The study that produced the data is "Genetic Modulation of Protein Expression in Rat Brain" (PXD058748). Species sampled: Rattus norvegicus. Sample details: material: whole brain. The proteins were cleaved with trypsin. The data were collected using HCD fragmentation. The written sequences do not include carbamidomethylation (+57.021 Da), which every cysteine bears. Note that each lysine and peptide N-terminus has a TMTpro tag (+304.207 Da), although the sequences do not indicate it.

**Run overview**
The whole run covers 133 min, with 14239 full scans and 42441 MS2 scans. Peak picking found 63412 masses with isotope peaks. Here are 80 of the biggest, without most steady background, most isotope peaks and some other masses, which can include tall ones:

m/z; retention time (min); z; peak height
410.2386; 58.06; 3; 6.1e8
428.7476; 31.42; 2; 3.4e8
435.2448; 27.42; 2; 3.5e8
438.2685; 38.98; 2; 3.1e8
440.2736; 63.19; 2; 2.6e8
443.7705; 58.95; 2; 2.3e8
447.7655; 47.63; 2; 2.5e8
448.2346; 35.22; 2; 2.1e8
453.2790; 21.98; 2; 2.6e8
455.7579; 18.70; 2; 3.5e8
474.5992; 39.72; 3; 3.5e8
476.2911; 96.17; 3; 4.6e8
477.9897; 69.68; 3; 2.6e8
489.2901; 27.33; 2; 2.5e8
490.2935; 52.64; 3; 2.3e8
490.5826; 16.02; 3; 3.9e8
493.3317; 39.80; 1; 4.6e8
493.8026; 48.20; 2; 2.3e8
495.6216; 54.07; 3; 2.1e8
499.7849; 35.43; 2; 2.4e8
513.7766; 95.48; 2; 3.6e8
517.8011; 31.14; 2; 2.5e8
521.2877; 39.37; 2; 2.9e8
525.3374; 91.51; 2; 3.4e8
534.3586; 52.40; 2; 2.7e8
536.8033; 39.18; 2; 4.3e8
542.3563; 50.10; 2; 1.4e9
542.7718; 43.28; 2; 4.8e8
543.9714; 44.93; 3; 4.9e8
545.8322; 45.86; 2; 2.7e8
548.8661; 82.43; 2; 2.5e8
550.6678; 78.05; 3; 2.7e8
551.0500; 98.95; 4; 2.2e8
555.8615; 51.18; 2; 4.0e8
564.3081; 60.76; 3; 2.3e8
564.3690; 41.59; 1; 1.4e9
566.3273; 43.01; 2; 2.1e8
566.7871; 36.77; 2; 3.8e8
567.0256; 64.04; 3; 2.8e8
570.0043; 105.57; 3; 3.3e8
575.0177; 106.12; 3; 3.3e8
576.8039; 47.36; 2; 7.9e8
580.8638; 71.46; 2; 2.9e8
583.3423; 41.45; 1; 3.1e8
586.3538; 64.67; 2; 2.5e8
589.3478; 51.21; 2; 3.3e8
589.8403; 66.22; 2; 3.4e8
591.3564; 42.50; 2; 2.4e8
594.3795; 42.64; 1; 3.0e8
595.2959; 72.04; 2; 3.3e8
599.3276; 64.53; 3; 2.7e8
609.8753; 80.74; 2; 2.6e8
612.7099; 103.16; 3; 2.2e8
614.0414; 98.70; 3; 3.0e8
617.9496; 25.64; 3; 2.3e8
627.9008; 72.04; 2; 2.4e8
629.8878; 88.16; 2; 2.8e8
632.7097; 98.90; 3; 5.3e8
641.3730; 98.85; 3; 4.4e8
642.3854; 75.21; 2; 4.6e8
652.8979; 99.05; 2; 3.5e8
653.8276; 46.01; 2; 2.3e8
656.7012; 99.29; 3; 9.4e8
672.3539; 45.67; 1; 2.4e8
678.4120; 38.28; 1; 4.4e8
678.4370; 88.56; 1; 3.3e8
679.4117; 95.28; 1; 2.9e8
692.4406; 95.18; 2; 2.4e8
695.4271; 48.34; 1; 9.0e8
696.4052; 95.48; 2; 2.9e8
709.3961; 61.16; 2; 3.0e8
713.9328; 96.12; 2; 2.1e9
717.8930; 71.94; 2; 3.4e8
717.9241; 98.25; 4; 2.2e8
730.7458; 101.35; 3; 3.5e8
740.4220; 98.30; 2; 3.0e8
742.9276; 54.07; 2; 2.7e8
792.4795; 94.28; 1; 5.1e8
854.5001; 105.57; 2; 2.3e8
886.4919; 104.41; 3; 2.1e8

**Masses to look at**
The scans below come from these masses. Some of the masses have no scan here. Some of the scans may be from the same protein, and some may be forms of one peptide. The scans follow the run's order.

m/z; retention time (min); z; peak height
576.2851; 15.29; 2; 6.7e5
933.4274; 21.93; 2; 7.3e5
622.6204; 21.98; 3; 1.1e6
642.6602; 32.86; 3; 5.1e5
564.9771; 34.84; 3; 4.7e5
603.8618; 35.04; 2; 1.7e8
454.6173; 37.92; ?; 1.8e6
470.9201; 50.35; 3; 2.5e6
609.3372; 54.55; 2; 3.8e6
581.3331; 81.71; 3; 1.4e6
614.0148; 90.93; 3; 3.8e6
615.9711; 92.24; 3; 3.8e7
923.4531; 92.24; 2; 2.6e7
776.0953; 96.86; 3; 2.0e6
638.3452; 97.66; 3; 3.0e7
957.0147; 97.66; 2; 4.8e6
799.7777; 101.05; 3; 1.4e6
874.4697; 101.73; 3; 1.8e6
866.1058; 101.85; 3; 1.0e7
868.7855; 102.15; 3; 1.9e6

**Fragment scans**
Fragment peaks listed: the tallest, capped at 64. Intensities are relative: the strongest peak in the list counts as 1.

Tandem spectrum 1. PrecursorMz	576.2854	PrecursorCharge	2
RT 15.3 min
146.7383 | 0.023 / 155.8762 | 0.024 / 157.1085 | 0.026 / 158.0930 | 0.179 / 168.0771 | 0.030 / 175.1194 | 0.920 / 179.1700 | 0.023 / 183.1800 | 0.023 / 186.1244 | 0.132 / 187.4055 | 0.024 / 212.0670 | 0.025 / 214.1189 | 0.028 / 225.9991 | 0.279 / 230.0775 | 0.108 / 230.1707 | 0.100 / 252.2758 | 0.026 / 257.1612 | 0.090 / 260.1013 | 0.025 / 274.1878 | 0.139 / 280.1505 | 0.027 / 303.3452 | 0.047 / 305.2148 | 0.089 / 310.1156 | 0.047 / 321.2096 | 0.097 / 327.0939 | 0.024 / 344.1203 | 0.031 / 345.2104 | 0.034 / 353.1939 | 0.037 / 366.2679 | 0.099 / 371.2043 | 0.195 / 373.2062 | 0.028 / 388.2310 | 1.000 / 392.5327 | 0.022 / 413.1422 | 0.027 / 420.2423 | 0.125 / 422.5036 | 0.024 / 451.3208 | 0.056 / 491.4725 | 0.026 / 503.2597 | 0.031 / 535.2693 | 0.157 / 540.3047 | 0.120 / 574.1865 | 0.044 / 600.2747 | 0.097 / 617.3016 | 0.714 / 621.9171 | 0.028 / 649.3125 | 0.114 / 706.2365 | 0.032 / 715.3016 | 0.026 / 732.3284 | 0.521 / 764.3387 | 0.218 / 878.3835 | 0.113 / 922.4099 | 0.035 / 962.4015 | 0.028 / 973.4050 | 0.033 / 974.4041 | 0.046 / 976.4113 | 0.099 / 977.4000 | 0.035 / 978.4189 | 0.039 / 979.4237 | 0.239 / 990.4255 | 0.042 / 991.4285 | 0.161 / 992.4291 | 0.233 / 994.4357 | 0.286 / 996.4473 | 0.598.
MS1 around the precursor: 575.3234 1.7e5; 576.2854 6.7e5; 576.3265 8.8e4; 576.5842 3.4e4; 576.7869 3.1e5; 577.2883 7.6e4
Shortlist:
#1 DDNDNVR [99%]
Fragment assignments:
y1-H2O+ 157.11
y1-NH3+ 158.09
y1+ 175.12
int NV-CO 186.12
int NV 214.12
int DN 230.08
y2-NH3+ 257.16
y2+ 274.19
intact tag 305.21
int NDN 344.12
y3-NH3+ 371.20
y3+ 388.23
b1+ 420.24
y4+ 503.26
b2+ 535.27
y5-NH3+ 600.27
y5+ 617.30
b3+ 649.31
y6-NH3+ 715.30
y6+ 732.33
b4+ 764.34
b5+ 878.38

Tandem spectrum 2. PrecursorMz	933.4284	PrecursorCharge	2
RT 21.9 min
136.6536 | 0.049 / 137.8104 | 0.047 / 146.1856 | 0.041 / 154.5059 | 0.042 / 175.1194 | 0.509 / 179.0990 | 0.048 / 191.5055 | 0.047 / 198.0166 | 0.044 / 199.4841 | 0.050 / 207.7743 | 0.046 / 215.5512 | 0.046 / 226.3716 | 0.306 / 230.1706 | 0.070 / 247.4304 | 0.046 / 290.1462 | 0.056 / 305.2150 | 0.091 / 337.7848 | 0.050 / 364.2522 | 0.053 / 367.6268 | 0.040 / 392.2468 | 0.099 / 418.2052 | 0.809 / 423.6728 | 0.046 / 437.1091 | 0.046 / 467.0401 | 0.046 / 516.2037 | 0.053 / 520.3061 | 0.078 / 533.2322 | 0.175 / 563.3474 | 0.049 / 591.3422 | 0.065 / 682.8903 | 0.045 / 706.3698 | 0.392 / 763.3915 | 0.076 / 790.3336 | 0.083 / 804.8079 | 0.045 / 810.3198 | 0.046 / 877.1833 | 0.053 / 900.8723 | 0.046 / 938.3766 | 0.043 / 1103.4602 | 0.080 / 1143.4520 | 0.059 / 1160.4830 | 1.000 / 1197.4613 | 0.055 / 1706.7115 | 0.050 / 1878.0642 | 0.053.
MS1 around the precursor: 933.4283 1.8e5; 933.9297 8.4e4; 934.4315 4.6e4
Shortlist:
#1 SQADGPSEQEDQDR [99%]
Fragment assignments:
y1+ 175.12
y2+ 290.15
intact tag 305.22
a1+ 364.25
b1+ 392.25
y3+ 418.21
y4-NH3+ 516.20
b2+ 520.31
y4+ 533.23
a3+ 563.35
b3+ 591.34
b4+ 706.37
b5+ 763.39
y6+ 790.33
y9+ 1103.46
y10-NH3+ 1143.45
y10+ 1160.48

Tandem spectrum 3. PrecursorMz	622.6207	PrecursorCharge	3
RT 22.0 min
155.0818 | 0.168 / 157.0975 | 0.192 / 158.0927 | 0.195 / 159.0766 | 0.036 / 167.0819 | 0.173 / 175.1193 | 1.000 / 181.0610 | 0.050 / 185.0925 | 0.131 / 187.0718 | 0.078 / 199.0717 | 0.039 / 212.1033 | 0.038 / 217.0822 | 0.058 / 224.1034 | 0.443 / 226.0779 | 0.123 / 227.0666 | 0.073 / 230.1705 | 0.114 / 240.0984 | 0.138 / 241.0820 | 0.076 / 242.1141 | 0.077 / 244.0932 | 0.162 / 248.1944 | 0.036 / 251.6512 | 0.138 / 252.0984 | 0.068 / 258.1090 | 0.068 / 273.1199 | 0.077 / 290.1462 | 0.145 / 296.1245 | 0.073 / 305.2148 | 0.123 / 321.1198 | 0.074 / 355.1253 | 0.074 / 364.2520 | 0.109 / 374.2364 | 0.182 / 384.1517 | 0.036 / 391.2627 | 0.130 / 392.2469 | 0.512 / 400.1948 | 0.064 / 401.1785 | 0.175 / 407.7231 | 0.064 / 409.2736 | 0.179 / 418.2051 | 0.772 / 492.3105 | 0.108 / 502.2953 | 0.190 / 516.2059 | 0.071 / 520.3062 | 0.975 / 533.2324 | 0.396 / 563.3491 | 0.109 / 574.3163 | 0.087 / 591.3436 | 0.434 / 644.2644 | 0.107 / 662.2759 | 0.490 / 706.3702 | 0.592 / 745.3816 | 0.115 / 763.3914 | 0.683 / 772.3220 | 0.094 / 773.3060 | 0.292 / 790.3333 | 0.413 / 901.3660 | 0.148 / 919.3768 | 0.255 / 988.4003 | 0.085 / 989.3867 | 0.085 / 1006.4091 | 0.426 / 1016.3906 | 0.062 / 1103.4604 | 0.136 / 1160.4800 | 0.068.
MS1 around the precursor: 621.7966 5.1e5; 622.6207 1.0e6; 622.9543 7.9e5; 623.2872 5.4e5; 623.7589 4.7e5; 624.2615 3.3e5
The same neutral mass as scan 2, at another charge and at about the same time. Shared peaks include scan 2's b5+, y1+, y2+, y3+, y4+, y6+, y9+ and y10+.
Shortlist:
#1 SQADGPSEQEDQDR [99%]
Fragment assignments:
int GP 155.08
int PS-CO 157.10
y1-NH3+ 158.09
int AD-CO 159.08
int PS-H2O 167.08
y1+ 175.12
int PS 185.09
int AD 187.07
int SE-H2O 199.07
int SE 217.08
int GPS-H2O 224.10
int EQ-H2O 240.10
int GPS 242.11
int DQ 244.09
int EQ 258.11
y2-NH3+ 273.12
y2+ 290.15
intact tag 305.21
a1+ 364.25
b1+ 392.25
y3-H2O+ 400.19
y3-NH3+ 401.18
y3+ 418.21
a2+ 492.31
b2-H2O+ 502.30
y4-NH3+ 516.21
b2+ 520.31
y4+ 533.23
a3+ 563.35
b3-NH3+ 574.32
b3+ 591.34
y5-H2O+ 644.26
y5+ 662.28
b4+ 706.37
b5-H2O+ 745.38
b5+ 763.39
y6-H2O+ 772.32
y6-NH3+ 773.31
y6+ 790.33
y7-H2O+ 901.37
y7+ 919.38
y8-H2O+ 988.40
y8-NH3+ 989.39
y8+ 1006.41
y9+ 1103.46
y10+ 1160.48

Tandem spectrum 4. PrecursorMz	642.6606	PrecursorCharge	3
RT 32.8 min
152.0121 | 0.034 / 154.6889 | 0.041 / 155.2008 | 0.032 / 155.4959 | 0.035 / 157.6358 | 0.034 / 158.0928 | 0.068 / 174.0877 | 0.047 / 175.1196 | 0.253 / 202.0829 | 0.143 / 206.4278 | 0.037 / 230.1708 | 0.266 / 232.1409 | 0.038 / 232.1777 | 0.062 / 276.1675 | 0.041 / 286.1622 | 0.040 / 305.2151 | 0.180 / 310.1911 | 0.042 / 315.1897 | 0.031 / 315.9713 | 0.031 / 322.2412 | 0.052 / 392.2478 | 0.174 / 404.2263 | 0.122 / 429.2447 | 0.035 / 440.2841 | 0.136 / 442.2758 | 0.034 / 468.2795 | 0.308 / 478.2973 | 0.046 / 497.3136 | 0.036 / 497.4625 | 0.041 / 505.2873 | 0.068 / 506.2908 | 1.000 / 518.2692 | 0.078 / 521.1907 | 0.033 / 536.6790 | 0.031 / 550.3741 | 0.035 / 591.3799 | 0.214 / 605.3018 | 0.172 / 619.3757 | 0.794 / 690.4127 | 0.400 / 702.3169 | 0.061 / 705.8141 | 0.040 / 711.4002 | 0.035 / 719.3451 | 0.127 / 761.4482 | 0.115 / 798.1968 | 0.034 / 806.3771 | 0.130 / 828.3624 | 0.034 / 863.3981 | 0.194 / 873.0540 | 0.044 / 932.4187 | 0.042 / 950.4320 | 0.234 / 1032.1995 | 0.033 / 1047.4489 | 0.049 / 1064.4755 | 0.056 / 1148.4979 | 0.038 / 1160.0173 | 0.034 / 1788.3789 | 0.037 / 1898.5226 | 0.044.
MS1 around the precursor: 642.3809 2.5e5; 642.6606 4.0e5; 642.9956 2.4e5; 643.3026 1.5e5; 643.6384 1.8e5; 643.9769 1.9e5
Shortlist:
#1 SNIAATNSGSNSNGATR [99%]
Fragment assignments:
y1-NH3+ 158.09
int NS-CO 174.09
y1+ 175.12
int NS 202.08
y2+ 276.17
intact tag 305.22
b1+ 392.25
y4+ 404.23
a2+ 478.30
b2+ 506.29
y5+ 518.27
a3+ 591.38
y6+ 605.30
b3+ 619.38
b4+ 690.41
y7-NH3+ 702.32
y7+ 719.35
b5+ 761.45
y8+ 806.38
y9+ 863.40
y10-H2O+ 932.42
y10+ 950.43
y11-NH3+ 1047.45
y11+ 1064.48
y12-NH3+ 1148.50

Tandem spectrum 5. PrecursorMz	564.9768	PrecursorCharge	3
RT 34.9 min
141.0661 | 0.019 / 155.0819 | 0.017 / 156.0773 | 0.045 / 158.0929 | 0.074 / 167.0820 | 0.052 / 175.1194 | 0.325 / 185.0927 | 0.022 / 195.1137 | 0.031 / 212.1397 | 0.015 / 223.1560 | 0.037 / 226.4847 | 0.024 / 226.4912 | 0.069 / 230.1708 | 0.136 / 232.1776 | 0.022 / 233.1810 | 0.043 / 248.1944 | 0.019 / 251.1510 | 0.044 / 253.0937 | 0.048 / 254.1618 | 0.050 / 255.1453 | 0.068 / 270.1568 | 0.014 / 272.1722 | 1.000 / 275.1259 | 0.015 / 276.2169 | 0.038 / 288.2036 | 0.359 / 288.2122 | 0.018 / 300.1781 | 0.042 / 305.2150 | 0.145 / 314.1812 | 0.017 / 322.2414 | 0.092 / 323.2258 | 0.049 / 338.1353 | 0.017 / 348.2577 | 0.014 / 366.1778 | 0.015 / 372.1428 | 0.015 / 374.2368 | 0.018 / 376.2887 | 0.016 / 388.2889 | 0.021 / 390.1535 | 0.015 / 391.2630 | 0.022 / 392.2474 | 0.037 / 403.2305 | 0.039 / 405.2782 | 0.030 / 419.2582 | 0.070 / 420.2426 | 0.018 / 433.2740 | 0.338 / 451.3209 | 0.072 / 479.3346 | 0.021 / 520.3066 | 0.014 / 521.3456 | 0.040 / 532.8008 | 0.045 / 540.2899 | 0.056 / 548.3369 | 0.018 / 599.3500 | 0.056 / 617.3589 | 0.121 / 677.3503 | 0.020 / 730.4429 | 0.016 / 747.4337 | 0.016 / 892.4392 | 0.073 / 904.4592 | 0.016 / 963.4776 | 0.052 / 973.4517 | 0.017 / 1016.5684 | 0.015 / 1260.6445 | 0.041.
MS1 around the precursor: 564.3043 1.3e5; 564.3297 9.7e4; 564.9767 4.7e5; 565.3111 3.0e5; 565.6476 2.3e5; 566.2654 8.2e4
Shortlist:
#1 QPSIASQHHDIR [99%]
Fragment assignments:
y1-NH3+ 158.09
y1+ 175.12
y2+ 288.20
intact tag 305.22
int HDI 366.18
int HHD 390.15
y3+ 403.23
a1+ 405.28
b1+ 433.27
y4+ 540.29
b3-H2O+ 599.35
b3+ 617.36
y5+ 677.35
b4+ 730.44
y7+ 892.44
y8+ 963.48
b7+ 1016.57
y11+ 1260.64

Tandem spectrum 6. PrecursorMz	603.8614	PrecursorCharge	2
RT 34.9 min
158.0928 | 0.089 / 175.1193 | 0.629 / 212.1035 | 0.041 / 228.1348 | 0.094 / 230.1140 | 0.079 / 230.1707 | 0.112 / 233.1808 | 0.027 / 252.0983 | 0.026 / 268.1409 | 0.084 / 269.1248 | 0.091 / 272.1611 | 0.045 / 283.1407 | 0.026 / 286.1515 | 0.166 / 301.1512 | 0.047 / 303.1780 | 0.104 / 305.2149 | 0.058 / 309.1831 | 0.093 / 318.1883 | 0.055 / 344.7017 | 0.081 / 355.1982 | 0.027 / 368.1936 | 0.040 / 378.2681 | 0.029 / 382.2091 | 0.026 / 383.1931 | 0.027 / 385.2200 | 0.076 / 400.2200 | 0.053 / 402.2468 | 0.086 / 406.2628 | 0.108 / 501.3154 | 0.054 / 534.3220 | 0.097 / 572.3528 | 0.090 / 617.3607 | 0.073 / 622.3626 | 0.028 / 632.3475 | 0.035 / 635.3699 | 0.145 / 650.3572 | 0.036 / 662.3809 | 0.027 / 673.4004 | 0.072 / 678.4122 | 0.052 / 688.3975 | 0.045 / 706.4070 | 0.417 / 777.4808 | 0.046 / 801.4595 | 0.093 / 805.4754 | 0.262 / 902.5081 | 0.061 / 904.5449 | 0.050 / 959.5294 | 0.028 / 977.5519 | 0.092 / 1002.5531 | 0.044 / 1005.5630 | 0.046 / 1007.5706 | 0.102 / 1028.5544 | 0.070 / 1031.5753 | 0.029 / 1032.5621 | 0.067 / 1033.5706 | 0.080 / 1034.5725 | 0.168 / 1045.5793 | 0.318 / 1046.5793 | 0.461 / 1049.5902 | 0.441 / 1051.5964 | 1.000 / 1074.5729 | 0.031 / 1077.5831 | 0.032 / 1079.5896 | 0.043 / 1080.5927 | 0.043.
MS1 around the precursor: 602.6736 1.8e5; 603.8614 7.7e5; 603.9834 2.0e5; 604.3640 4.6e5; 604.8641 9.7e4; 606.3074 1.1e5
Shortlist:
#1 TQTAVVQR [99%]
Fragment assignments:
y1-NH3+ 158.09
y1+ 175.12
int TAV 272.16
int QTA-H2O 283.14
y2-NH3+ 286.15
int QTA 301.15
y2+ 303.18
intact tag 305.21
a1+ 378.27
y3-NH3+ 385.22
int QTAV 400.22
y3+ 402.25
b1+ 406.26
y4+ 501.32
b2+ 534.32
y5+ 572.35
b3-H2O+ 617.36
b3+ 635.37
y6+ 673.40
a4+ 678.41
b4-H2O+ 688.40
b4+ 706.41
a5+ 777.48
y7+ 801.46
b5+ 805.48
b6+ 904.54

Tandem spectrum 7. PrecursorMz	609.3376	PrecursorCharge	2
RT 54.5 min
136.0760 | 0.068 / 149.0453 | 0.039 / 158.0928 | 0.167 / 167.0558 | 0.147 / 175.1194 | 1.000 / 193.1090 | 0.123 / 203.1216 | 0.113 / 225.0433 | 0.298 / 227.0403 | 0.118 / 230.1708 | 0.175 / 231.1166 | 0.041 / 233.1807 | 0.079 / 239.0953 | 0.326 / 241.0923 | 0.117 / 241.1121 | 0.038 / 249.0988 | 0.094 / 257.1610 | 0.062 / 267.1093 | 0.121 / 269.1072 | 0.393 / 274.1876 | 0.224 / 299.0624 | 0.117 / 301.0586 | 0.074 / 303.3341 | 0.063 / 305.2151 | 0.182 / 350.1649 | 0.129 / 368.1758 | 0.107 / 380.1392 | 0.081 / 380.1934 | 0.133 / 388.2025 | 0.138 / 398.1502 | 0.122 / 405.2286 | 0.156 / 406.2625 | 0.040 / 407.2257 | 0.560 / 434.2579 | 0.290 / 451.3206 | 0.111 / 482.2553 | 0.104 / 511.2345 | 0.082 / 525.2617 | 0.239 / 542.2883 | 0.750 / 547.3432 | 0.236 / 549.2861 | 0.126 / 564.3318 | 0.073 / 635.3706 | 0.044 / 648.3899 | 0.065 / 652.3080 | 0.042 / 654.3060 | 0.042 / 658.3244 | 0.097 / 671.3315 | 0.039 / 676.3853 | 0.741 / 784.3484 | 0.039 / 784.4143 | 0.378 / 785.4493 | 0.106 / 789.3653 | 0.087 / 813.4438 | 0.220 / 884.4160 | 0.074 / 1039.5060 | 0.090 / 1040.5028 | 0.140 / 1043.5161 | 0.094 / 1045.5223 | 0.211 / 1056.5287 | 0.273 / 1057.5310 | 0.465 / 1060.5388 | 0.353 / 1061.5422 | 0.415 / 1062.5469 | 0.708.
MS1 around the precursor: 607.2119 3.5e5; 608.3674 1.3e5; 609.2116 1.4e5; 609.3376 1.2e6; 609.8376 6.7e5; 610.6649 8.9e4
Shortlist:
#1 ELEHMVR [99%]
Fragment assignments:
y1-NH3+ 158.09
y1+ 175.12
int MV-CO 203.12
int MV 231.12
int HM-CO 241.11
int EH-H2O 249.10
y2-NH3+ 257.16
int EH 267.11
int HM 269.11
y2+ 274.19
intact tag 305.22
int HMV 368.18
int EHM-H2O 380.14
int LEH 380.19
y3-NH3+ 388.20
int EHM 398.15
y3+ 405.23
a1+ 406.26
b4++ 407.23
b1+ 434.26
int LEHM 511.23
y4-NH3+ 525.26
y4+ 542.29
b2+ 547.34
a3+ 648.39
y5-NH3+ 654.31
y5+ 671.33
b3+ 676.39
y6+ 784.41
a4+ 785.45
b4+ 813.44

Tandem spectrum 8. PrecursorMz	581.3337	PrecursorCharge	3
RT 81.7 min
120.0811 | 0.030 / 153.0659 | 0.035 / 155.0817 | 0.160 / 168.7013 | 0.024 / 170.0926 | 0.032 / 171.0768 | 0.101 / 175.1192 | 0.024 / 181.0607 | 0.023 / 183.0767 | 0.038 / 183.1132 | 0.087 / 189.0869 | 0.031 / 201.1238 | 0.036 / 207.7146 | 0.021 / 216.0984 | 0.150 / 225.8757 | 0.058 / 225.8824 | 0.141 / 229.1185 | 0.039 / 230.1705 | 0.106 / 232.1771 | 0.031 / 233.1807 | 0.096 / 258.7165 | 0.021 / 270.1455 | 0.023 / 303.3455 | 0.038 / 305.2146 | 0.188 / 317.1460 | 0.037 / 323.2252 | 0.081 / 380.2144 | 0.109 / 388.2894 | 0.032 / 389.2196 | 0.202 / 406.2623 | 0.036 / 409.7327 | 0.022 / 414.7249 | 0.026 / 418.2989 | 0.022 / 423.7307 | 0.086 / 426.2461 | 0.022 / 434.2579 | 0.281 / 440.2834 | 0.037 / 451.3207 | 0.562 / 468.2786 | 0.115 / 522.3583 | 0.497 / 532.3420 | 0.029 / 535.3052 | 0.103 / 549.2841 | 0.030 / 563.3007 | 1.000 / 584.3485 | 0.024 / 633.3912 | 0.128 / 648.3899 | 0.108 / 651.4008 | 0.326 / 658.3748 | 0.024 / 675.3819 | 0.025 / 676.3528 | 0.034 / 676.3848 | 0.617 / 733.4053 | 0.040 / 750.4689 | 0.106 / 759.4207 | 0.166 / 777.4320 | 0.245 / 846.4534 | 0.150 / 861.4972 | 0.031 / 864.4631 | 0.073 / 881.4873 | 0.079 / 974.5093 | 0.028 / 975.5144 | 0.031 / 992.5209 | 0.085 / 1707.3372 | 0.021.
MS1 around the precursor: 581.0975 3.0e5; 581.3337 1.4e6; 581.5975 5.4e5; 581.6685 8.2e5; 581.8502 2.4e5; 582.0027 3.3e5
Shortlist:
#1 EEITSQVEAK [99%]
Fragment assignments:
int TS-H2O 171.08
int TS 189.09
int VE-CO 201.12
int SQ 216.10
int VE 229.12
intact tag 305.21
int TSQ 317.15
a1+ 406.26
b1+ 434.26
y1+ 451.32
y2+ 522.36
a2+ 535.31
b2+ 563.30
y3-H2O+ 633.39
a3+ 648.39
y3+ 651.40
b3-H2O+ 658.37
b3+ 676.38
y4+ 750.47
b4-H2O+ 759.42
b4+ 777.43
b5-H2O+ 846.45
y5-NH3+ 861.50
b5+ 864.46
b6-H2O+ 974.51
b6-H2O+ isotope 975.51
b6+ 992.52

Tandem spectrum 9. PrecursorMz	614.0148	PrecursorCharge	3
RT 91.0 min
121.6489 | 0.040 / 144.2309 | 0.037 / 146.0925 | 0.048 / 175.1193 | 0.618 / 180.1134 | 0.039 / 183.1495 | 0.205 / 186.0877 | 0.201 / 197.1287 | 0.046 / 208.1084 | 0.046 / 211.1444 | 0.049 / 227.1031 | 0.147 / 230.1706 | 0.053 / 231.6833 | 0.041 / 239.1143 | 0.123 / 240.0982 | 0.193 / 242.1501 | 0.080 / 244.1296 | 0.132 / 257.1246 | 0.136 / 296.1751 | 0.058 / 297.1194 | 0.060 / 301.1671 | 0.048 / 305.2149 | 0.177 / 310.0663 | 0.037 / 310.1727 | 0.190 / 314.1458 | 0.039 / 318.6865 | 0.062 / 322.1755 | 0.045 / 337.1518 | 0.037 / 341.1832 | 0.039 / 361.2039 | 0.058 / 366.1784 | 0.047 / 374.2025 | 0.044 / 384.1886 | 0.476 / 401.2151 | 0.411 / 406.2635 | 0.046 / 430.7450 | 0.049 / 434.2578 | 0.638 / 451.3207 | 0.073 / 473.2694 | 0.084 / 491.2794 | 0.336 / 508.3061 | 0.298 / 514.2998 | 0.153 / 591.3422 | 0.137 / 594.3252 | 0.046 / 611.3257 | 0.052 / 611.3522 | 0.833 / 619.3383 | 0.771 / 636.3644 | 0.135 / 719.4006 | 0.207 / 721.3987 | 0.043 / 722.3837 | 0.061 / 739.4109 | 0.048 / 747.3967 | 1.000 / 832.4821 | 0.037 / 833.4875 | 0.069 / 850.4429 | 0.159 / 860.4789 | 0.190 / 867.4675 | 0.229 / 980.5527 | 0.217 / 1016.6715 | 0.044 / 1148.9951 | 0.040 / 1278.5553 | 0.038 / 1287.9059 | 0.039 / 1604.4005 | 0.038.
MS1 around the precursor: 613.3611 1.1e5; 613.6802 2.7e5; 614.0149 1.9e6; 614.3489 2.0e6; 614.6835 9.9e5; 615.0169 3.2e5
Shortlist:
#1 EGQQILQQPLPER [99%]
Fragment assignments:
y1+ 175.12
int PL-CO 183.15
int GQ 186.09
int PL 211.14
int PE 227.10
int QI 242.15
int QQ 257.12
intact tag 305.21
int GQQ 314.15
y6-H2O++ 361.20
y3-NH3+ 384.19
y3+ 401.22
a1+ 406.26
b1+ 434.26
b2-H2O+ 473.27
b2+ 491.28
y4+ 514.30
a3+ 591.34
y5-NH3+ 594.33
y5+ 611.35
b3+ 619.34
a4+ 719.40
y6-H2O+ 721.40
y6-NH3+ 722.38
y6+ 739.41
b4+ 747.40
a5+ 832.48
y7-NH3+ 850.44
b5+ 860.48
y7+ 867.47
y8+ 980.55

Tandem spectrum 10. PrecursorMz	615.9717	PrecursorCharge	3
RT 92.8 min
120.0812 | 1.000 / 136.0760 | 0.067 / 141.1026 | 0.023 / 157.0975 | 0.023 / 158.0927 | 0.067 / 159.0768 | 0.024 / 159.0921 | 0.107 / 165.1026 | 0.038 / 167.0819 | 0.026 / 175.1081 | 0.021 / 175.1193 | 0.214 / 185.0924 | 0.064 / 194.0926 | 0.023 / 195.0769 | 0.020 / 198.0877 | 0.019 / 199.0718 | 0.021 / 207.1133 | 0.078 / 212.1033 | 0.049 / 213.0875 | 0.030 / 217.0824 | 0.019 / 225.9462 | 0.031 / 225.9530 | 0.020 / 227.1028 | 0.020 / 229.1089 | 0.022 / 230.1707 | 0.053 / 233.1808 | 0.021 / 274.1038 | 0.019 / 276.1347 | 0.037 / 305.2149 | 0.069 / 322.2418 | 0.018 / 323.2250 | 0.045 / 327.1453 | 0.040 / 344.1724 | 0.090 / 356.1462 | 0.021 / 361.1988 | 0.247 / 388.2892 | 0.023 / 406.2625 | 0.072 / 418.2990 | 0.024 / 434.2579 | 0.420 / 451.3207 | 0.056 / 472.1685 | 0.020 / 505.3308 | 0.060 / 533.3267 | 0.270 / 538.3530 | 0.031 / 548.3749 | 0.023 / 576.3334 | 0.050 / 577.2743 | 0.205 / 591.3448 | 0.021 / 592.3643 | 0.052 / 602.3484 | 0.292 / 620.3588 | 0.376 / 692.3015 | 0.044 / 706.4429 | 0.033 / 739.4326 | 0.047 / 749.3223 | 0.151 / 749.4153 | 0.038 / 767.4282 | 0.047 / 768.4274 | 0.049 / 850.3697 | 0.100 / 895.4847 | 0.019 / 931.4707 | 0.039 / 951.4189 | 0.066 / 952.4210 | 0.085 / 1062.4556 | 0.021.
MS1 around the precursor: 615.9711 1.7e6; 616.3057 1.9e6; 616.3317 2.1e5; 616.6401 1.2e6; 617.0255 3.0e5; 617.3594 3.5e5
Shortlist:
#1 EVSFQTTGDSEWR [99%]
Fragment assignments:
imm F 120.08
y1-NH3+ 158.09
int TG 159.08
imm W 159.09
y1+ 175.12
int SE-H2O 199.07
int SE 217.08
int TGD 274.10
int FQ 276.13
intact tag 305.21
y2-NH3+ 344.17
y2+ 361.20
a1+ 406.26
b1+ 434.26
a2+ 505.33
b2+ 533.33
y4+ 577.27
a3+ 592.36
b3-H2O+ 602.35
b3+ 620.36
y5+ 692.30
a4+ 739.43
y6+ 749.32
b4-H2O+ 749.42
b4+ 767.43
y7+ 850.37
b5+ 895.48
y8+ 951.42
y9-NH3+ 1062.46

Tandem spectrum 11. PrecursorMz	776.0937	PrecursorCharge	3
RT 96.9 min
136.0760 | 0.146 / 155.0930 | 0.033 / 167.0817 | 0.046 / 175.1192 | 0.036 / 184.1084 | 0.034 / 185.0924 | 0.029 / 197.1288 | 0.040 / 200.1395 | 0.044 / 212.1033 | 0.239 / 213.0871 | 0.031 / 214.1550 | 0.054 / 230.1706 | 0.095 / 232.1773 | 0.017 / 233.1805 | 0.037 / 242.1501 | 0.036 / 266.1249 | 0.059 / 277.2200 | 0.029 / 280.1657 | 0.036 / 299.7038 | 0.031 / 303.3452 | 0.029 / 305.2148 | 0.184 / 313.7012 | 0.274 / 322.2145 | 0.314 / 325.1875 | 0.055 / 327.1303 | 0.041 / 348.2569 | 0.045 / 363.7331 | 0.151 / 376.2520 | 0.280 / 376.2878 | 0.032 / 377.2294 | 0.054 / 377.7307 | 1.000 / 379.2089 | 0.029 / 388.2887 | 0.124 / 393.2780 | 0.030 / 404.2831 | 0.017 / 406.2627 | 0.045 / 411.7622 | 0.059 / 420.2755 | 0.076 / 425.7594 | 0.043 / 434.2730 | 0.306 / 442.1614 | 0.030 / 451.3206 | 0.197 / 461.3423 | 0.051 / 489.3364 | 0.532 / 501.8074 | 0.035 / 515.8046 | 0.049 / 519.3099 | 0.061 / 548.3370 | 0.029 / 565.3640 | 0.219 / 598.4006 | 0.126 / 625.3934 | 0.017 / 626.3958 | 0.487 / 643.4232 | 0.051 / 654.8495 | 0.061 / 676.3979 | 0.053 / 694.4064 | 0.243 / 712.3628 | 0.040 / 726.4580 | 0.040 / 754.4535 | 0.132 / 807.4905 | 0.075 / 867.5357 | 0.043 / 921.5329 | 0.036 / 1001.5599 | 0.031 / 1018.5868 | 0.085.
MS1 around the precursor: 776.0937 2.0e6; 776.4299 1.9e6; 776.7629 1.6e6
Shortlist:
#1 ALHQLYYDPNIENK [99%]
Fragment assignments:
imm Y 136.08
int PN-CO 184.11
int DP-CO 185.09
int PN 212.10
int DP 213.09
int QL-CO 214.16
int QL 242.15
int HQ 266.12
intact tag 305.21
b3++ 313.70
int PNI 325.19
int DPN 327.13
a1+ 348.26
b1+ 376.25
b4++ 377.73
int LHQ 379.21
b5-NH3++ 425.76
b5++ 434.27
int YYD 442.16
y1+ 451.32
a2+ 461.34
b2+ 489.34
b6++ 515.80
y2-NH3+ 548.34
y2+ 565.36
a3+ 598.40
b3+ 626.40
b8++ 654.85
y3-H2O+ 676.40
y3+ 694.41
a4+ 726.46
b4+ 754.45
y4+ 807.49
b5+ 867.54
y5+ 921.53
y6-NH3+ 1001.56
y6+ 1018.59

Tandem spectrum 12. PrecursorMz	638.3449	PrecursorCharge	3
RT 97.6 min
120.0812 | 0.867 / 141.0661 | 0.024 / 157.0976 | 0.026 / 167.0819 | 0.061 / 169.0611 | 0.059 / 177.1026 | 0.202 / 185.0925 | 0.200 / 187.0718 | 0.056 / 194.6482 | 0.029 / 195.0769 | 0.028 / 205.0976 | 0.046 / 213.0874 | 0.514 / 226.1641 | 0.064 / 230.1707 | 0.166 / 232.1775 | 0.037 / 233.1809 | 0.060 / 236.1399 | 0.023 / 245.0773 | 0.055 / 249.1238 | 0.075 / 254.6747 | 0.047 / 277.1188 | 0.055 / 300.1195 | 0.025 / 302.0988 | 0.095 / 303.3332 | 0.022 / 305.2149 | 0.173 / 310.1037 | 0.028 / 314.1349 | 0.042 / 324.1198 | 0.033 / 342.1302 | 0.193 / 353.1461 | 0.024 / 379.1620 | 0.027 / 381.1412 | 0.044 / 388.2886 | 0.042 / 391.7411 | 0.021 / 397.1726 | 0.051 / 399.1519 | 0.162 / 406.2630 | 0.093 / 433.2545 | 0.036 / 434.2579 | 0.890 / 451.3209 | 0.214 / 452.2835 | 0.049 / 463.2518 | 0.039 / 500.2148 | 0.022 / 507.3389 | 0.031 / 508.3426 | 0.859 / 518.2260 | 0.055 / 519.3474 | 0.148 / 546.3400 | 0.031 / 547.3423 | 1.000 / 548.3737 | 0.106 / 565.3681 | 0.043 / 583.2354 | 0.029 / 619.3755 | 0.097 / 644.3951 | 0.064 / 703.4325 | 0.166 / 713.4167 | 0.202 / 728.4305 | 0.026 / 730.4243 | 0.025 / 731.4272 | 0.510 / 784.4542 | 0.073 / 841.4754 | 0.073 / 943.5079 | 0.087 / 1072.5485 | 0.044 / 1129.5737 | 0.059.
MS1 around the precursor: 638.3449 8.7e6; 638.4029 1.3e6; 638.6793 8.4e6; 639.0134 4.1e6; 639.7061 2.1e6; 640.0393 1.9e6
Shortlist:
#1 ELPSPDEGFEGK [99%]
Fragment assignments:
imm F 120.08
int PS-CO 157.10
int PS-H2O 167.08
int EG-H2O 169.06
int GF-CO 177.10
int PS 185.09
int EG 187.07
int GF 205.10
int PD 213.09
y1++ 226.16
int DE 245.08
int FE-CO 249.12
y2++ 254.67
int FE 277.12
int SPD 300.12
int DEG 302.10
intact tag 305.21
int PDE-H2O 324.12
int PDE 342.13
int PSPD 397.17
int PDEG 399.15
a1+ 406.26
b1+ 434.26
y1+ 451.32
y2+ 508.34
a2+ 519.35
b2+ 547.34
int PSPDEG 583.24
y3-H2O+ 619.38
b3+ 644.40
a4+ 703.43
b4-H2O+ 713.42
b4+ 731.43
y4+ 784.45
y5+ 841.48
b6+ 943.51
b7+ 1072.55
b8+ 1129.57

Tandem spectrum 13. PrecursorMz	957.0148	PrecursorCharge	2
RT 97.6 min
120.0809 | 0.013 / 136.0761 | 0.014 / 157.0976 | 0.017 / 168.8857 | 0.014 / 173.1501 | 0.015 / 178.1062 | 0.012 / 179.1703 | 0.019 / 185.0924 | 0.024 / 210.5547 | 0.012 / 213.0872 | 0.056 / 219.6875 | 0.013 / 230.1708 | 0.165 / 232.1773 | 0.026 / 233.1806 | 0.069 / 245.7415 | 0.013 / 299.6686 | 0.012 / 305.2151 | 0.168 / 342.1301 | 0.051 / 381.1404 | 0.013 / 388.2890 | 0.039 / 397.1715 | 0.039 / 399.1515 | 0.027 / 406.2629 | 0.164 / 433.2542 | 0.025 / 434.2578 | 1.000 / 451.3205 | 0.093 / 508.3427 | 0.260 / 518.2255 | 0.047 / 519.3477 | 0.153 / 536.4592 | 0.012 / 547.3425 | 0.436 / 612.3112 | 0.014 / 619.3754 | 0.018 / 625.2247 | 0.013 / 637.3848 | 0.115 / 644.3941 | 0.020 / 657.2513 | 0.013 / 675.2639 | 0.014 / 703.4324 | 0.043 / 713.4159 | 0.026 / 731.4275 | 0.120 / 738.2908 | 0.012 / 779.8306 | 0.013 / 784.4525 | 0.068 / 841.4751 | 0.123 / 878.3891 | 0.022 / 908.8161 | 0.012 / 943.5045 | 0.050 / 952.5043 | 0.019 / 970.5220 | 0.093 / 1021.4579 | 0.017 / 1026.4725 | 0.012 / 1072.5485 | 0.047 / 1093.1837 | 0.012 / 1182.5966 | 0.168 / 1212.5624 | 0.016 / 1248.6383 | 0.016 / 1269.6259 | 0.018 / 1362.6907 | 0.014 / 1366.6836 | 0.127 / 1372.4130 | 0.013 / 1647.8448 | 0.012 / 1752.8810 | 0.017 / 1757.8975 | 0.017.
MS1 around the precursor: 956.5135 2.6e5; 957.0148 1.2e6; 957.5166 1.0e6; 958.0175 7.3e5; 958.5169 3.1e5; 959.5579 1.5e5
The same neutral mass as scan 12, in a different charge state and at about the same time. Shared peaks include scan 12's b3+, b4+, b6+, b7+, y1+, y2+, y4+ and y5+.
Shortlist:
#1 ELPSPDEGFEGK [99%]
Fragment assignments:
imm F 120.08
int PS-CO 157.10
int PS 185.09
int PD 213.09
intact tag 305.22
int PDE 342.13
int PSPD 397.17
int PDEG 399.15
a1+ 406.26
b1+ 434.26
y1+ 451.32
y2+ 508.34
a2+ 519.35
b2+ 547.34
y3-H2O+ 619.38
y3+ 637.38
b3+ 644.39
int PDEGFE 675.26
a4+ 703.43
b4-H2O+ 713.42
b4+ 731.43
y4+ 784.45
y5+ 841.48
b6+ 943.50
y6-H2O+ 952.50
y6+ 970.52
b7+ 1072.55
y8+ 1182.60
y9+ 1269.63
y10+ 1366.68

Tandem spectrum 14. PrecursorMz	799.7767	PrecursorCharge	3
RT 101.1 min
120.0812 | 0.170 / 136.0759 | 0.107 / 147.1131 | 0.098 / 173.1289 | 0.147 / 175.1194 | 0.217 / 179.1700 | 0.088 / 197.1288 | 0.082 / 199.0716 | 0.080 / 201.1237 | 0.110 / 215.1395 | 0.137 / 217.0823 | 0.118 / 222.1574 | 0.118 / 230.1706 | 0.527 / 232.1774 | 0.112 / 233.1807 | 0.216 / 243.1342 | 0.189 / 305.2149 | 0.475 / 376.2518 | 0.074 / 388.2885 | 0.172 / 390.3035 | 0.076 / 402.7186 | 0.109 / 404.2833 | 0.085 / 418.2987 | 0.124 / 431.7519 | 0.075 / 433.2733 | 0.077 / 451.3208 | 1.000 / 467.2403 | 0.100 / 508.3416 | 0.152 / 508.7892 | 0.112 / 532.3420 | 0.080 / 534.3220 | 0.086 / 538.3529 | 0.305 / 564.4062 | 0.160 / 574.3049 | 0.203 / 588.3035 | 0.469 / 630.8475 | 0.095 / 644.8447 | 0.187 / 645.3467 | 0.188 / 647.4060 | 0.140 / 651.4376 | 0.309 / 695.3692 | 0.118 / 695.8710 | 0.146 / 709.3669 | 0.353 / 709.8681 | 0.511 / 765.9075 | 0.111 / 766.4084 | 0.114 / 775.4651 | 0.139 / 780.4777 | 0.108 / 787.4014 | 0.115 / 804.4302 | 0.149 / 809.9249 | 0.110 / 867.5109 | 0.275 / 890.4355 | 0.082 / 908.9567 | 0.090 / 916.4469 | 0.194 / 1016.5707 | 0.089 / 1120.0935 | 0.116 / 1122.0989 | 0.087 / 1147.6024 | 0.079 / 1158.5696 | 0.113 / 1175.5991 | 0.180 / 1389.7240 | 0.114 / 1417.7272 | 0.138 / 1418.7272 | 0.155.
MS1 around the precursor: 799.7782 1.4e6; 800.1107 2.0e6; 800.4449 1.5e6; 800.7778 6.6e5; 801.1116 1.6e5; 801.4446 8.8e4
Shortlist:
#1 NNRDELELELSESLK [99%]
Fragment assignments:
intact tag 305.21
b4++ 402.72
y1+ 451.32
b5++ 467.24
y2+ 564.41
b7++ 588.30
b8++ 644.84
b8++ isotope 645.35
y3+ 651.44
b9++ 709.37
b9++ isotope 709.87
b10++ 765.91
b10++ isotope 766.41
y4+ 780.48
b4-NH3+ 787.40
b4+ 804.43
y5+ 867.51
b13-NH3++ 908.96
b5-NH3+ 916.45
a7+ 1147.60
b7-NH3+ 1158.57
b7+ 1175.60
a9+ 1389.72
b9+ 1417.73
b9+ isotope 1418.73

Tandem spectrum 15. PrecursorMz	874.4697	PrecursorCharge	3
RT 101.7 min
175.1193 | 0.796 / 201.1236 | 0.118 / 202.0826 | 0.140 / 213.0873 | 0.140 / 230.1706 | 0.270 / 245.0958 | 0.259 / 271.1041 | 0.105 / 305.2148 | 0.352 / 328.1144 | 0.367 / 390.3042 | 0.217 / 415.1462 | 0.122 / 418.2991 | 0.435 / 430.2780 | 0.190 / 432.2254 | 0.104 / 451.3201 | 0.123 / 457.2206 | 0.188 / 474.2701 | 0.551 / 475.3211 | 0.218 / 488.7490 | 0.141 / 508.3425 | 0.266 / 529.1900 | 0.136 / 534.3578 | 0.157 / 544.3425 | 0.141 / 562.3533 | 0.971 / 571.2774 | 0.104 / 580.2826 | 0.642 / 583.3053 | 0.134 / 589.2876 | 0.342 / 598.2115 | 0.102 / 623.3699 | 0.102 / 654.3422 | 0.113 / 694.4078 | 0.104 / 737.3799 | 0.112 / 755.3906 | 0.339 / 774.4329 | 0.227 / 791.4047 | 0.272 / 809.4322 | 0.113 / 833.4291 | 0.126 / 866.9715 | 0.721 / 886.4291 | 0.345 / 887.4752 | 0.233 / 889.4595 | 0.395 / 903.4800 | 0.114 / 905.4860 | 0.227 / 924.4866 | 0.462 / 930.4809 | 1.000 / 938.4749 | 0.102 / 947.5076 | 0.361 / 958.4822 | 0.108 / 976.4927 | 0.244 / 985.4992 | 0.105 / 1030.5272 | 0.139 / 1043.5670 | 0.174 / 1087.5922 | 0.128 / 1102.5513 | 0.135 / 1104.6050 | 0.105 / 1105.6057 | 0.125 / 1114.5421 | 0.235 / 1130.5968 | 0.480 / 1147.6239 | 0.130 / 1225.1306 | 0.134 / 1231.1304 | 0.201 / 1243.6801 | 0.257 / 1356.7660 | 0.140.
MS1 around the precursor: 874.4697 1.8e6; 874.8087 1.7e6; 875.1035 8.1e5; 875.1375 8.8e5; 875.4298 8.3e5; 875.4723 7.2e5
Shortlist:
#1 LGSPDDSNSALLSLPGYRPTTR [90%]
Fragment assignments:
y1+ 175.12
int LS 201.12
int SN 202.08
int PD 213.09
intact tag 305.21
int PDD 328.11
a1+ 390.30
int SPDD 415.15
b1+ 418.30
y4+ 474.27
b2+ 475.32
int PDDSN 529.19
a3+ 534.36
b3-H2O+ 544.34
b3+ 562.35
b5+ 774.43
y7-NH3+ 833.43
y16++ 866.97
b6+ 889.46
y17++ 924.49
y8-NH3+ 930.48
y8+ 947.51
b7-H2O+ 958.48
b7+ 976.49
y19++ 1030.53
y9-NH3+ 1043.57
y21++ 1102.55
y10-NH3+ 1130.60
y10+ 1147.62
y11-NH3+ 1243.68
y12-NH3+ 1356.77

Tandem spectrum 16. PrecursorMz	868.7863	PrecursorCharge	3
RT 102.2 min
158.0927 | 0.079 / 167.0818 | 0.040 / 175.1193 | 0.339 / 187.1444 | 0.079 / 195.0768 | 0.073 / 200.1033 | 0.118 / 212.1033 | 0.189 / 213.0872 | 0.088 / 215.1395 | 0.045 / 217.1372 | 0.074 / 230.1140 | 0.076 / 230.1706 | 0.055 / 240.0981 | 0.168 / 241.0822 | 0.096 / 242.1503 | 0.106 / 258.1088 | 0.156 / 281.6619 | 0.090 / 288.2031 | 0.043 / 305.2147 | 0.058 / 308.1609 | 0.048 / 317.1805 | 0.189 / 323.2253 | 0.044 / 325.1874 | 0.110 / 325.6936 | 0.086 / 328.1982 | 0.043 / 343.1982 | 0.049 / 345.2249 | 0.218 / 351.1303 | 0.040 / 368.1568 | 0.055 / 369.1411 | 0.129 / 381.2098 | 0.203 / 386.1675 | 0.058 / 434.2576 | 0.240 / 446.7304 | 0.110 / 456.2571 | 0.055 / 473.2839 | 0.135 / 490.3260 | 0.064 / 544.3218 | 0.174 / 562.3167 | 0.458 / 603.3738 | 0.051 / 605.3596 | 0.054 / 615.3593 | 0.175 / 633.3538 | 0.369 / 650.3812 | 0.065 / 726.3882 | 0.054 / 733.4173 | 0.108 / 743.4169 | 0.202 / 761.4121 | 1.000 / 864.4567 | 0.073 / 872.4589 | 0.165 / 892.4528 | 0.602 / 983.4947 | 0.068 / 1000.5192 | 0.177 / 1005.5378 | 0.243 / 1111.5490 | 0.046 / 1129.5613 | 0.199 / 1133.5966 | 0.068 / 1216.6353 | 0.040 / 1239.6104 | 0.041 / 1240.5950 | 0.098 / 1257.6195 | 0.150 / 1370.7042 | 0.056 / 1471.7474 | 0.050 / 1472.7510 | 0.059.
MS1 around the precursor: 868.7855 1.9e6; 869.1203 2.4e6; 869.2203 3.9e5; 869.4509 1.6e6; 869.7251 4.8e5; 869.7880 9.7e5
Shortlist:
#1 EQAQMLQTLQEQEQAAQGLR [99%]
Fragment assignments:
y1-NH3+ 158.09
y1+ 175.12
int TL-CO 187.14
int QA 200.10
int QT-H2O 212.10
int TL 215.14
int QT 230.11
int QE-H2O 240.10
int LQ 242.15
int QE 258.11
y2+ 288.20
intact tag 305.21
int LQT-H2O 325.19
y3-NH3+ 328.20
int LQT 343.20
y3+ 345.22
int QEQ-H2O 368.16
int QEQ 386.17
b1+ 434.26
y4-NH3+ 456.26
y4+ 473.28
y5+ 544.32
b2+ 562.32
a3+ 605.36
y6+ 615.36
b3+ 633.35
y7-NH3+ 726.39
a4+ 733.42
y7+ 743.42
b4+ 761.41
a5+ 864.46
y8+ 872.46
b5+ 892.45
y9-NH3+ 983.49
y9+ 1000.52
b6+ 1005.54
y10-H2O+ 1111.55
y10+ 1129.56
b7+ 1133.60
b8-H2O+ 1216.64
y11-H2O+ 1239.61
y11-NH3+ 1240.60
y11+ 1257.62
y12+ 1370.70
y13+ 1471.75
y13+ isotope 1472.75

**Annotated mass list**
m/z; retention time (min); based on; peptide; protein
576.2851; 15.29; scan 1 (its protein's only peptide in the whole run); DDNDNVR; Otud7b (rests on one peptide)
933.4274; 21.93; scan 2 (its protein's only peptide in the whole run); SQADGPSEQEDQDR; Arhgef28 (rests on one peptide)
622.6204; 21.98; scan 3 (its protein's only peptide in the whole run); SQADGPSEQEDQDR; Arhgef28 (rests on one peptide)
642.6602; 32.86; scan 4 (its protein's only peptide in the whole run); SNIAATNSGSNSNGATR; Xkr4 (rests on one peptide)
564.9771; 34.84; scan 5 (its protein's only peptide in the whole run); QPSIASQHHDIR; Atp2b1 (or a close relative) (rests on one peptide)
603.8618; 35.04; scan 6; TQTAVVQR; Flot2
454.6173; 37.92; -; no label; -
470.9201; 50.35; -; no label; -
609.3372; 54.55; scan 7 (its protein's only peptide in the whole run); ELEHMVR; Dtd1 (rests on one peptide)
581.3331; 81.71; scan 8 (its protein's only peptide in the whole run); EEITSQVEAK; Cgref1 (rests on one peptide)
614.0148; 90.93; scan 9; EGQQILQQPLPER; Numa1
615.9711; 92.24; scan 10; EVSFQTTGDSEWR; C1qbp
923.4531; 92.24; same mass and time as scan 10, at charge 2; EVSFQTTGDSEWR; C1qbp
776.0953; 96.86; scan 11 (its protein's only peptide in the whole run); ALHQLYYDPNIENK; Ipo13 (rests on one peptide)
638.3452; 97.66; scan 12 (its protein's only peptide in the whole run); ELPSPDEGFEGK; Folh1 (rests on one peptide)
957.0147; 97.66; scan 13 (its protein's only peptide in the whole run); ELPSPDEGFEGK; Folh1 (rests on one peptide)
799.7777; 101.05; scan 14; NNRDELELELSESLK; Numa1
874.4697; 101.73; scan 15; LGSPDDSNSALLSLPGYRPTTR; Numa1
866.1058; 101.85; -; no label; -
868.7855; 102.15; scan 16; EQAQMLQTLQEQEQAAQGLR; Numa1

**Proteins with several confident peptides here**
- Scans 9, 14, 15 and 16: 4 peptides of Nuclear mitotic apparatus protein 1 (Numa1, F1LW91). These scans cover residues 48-60, 226-240, 525-544 and 1854-1875 of its 2106 residues.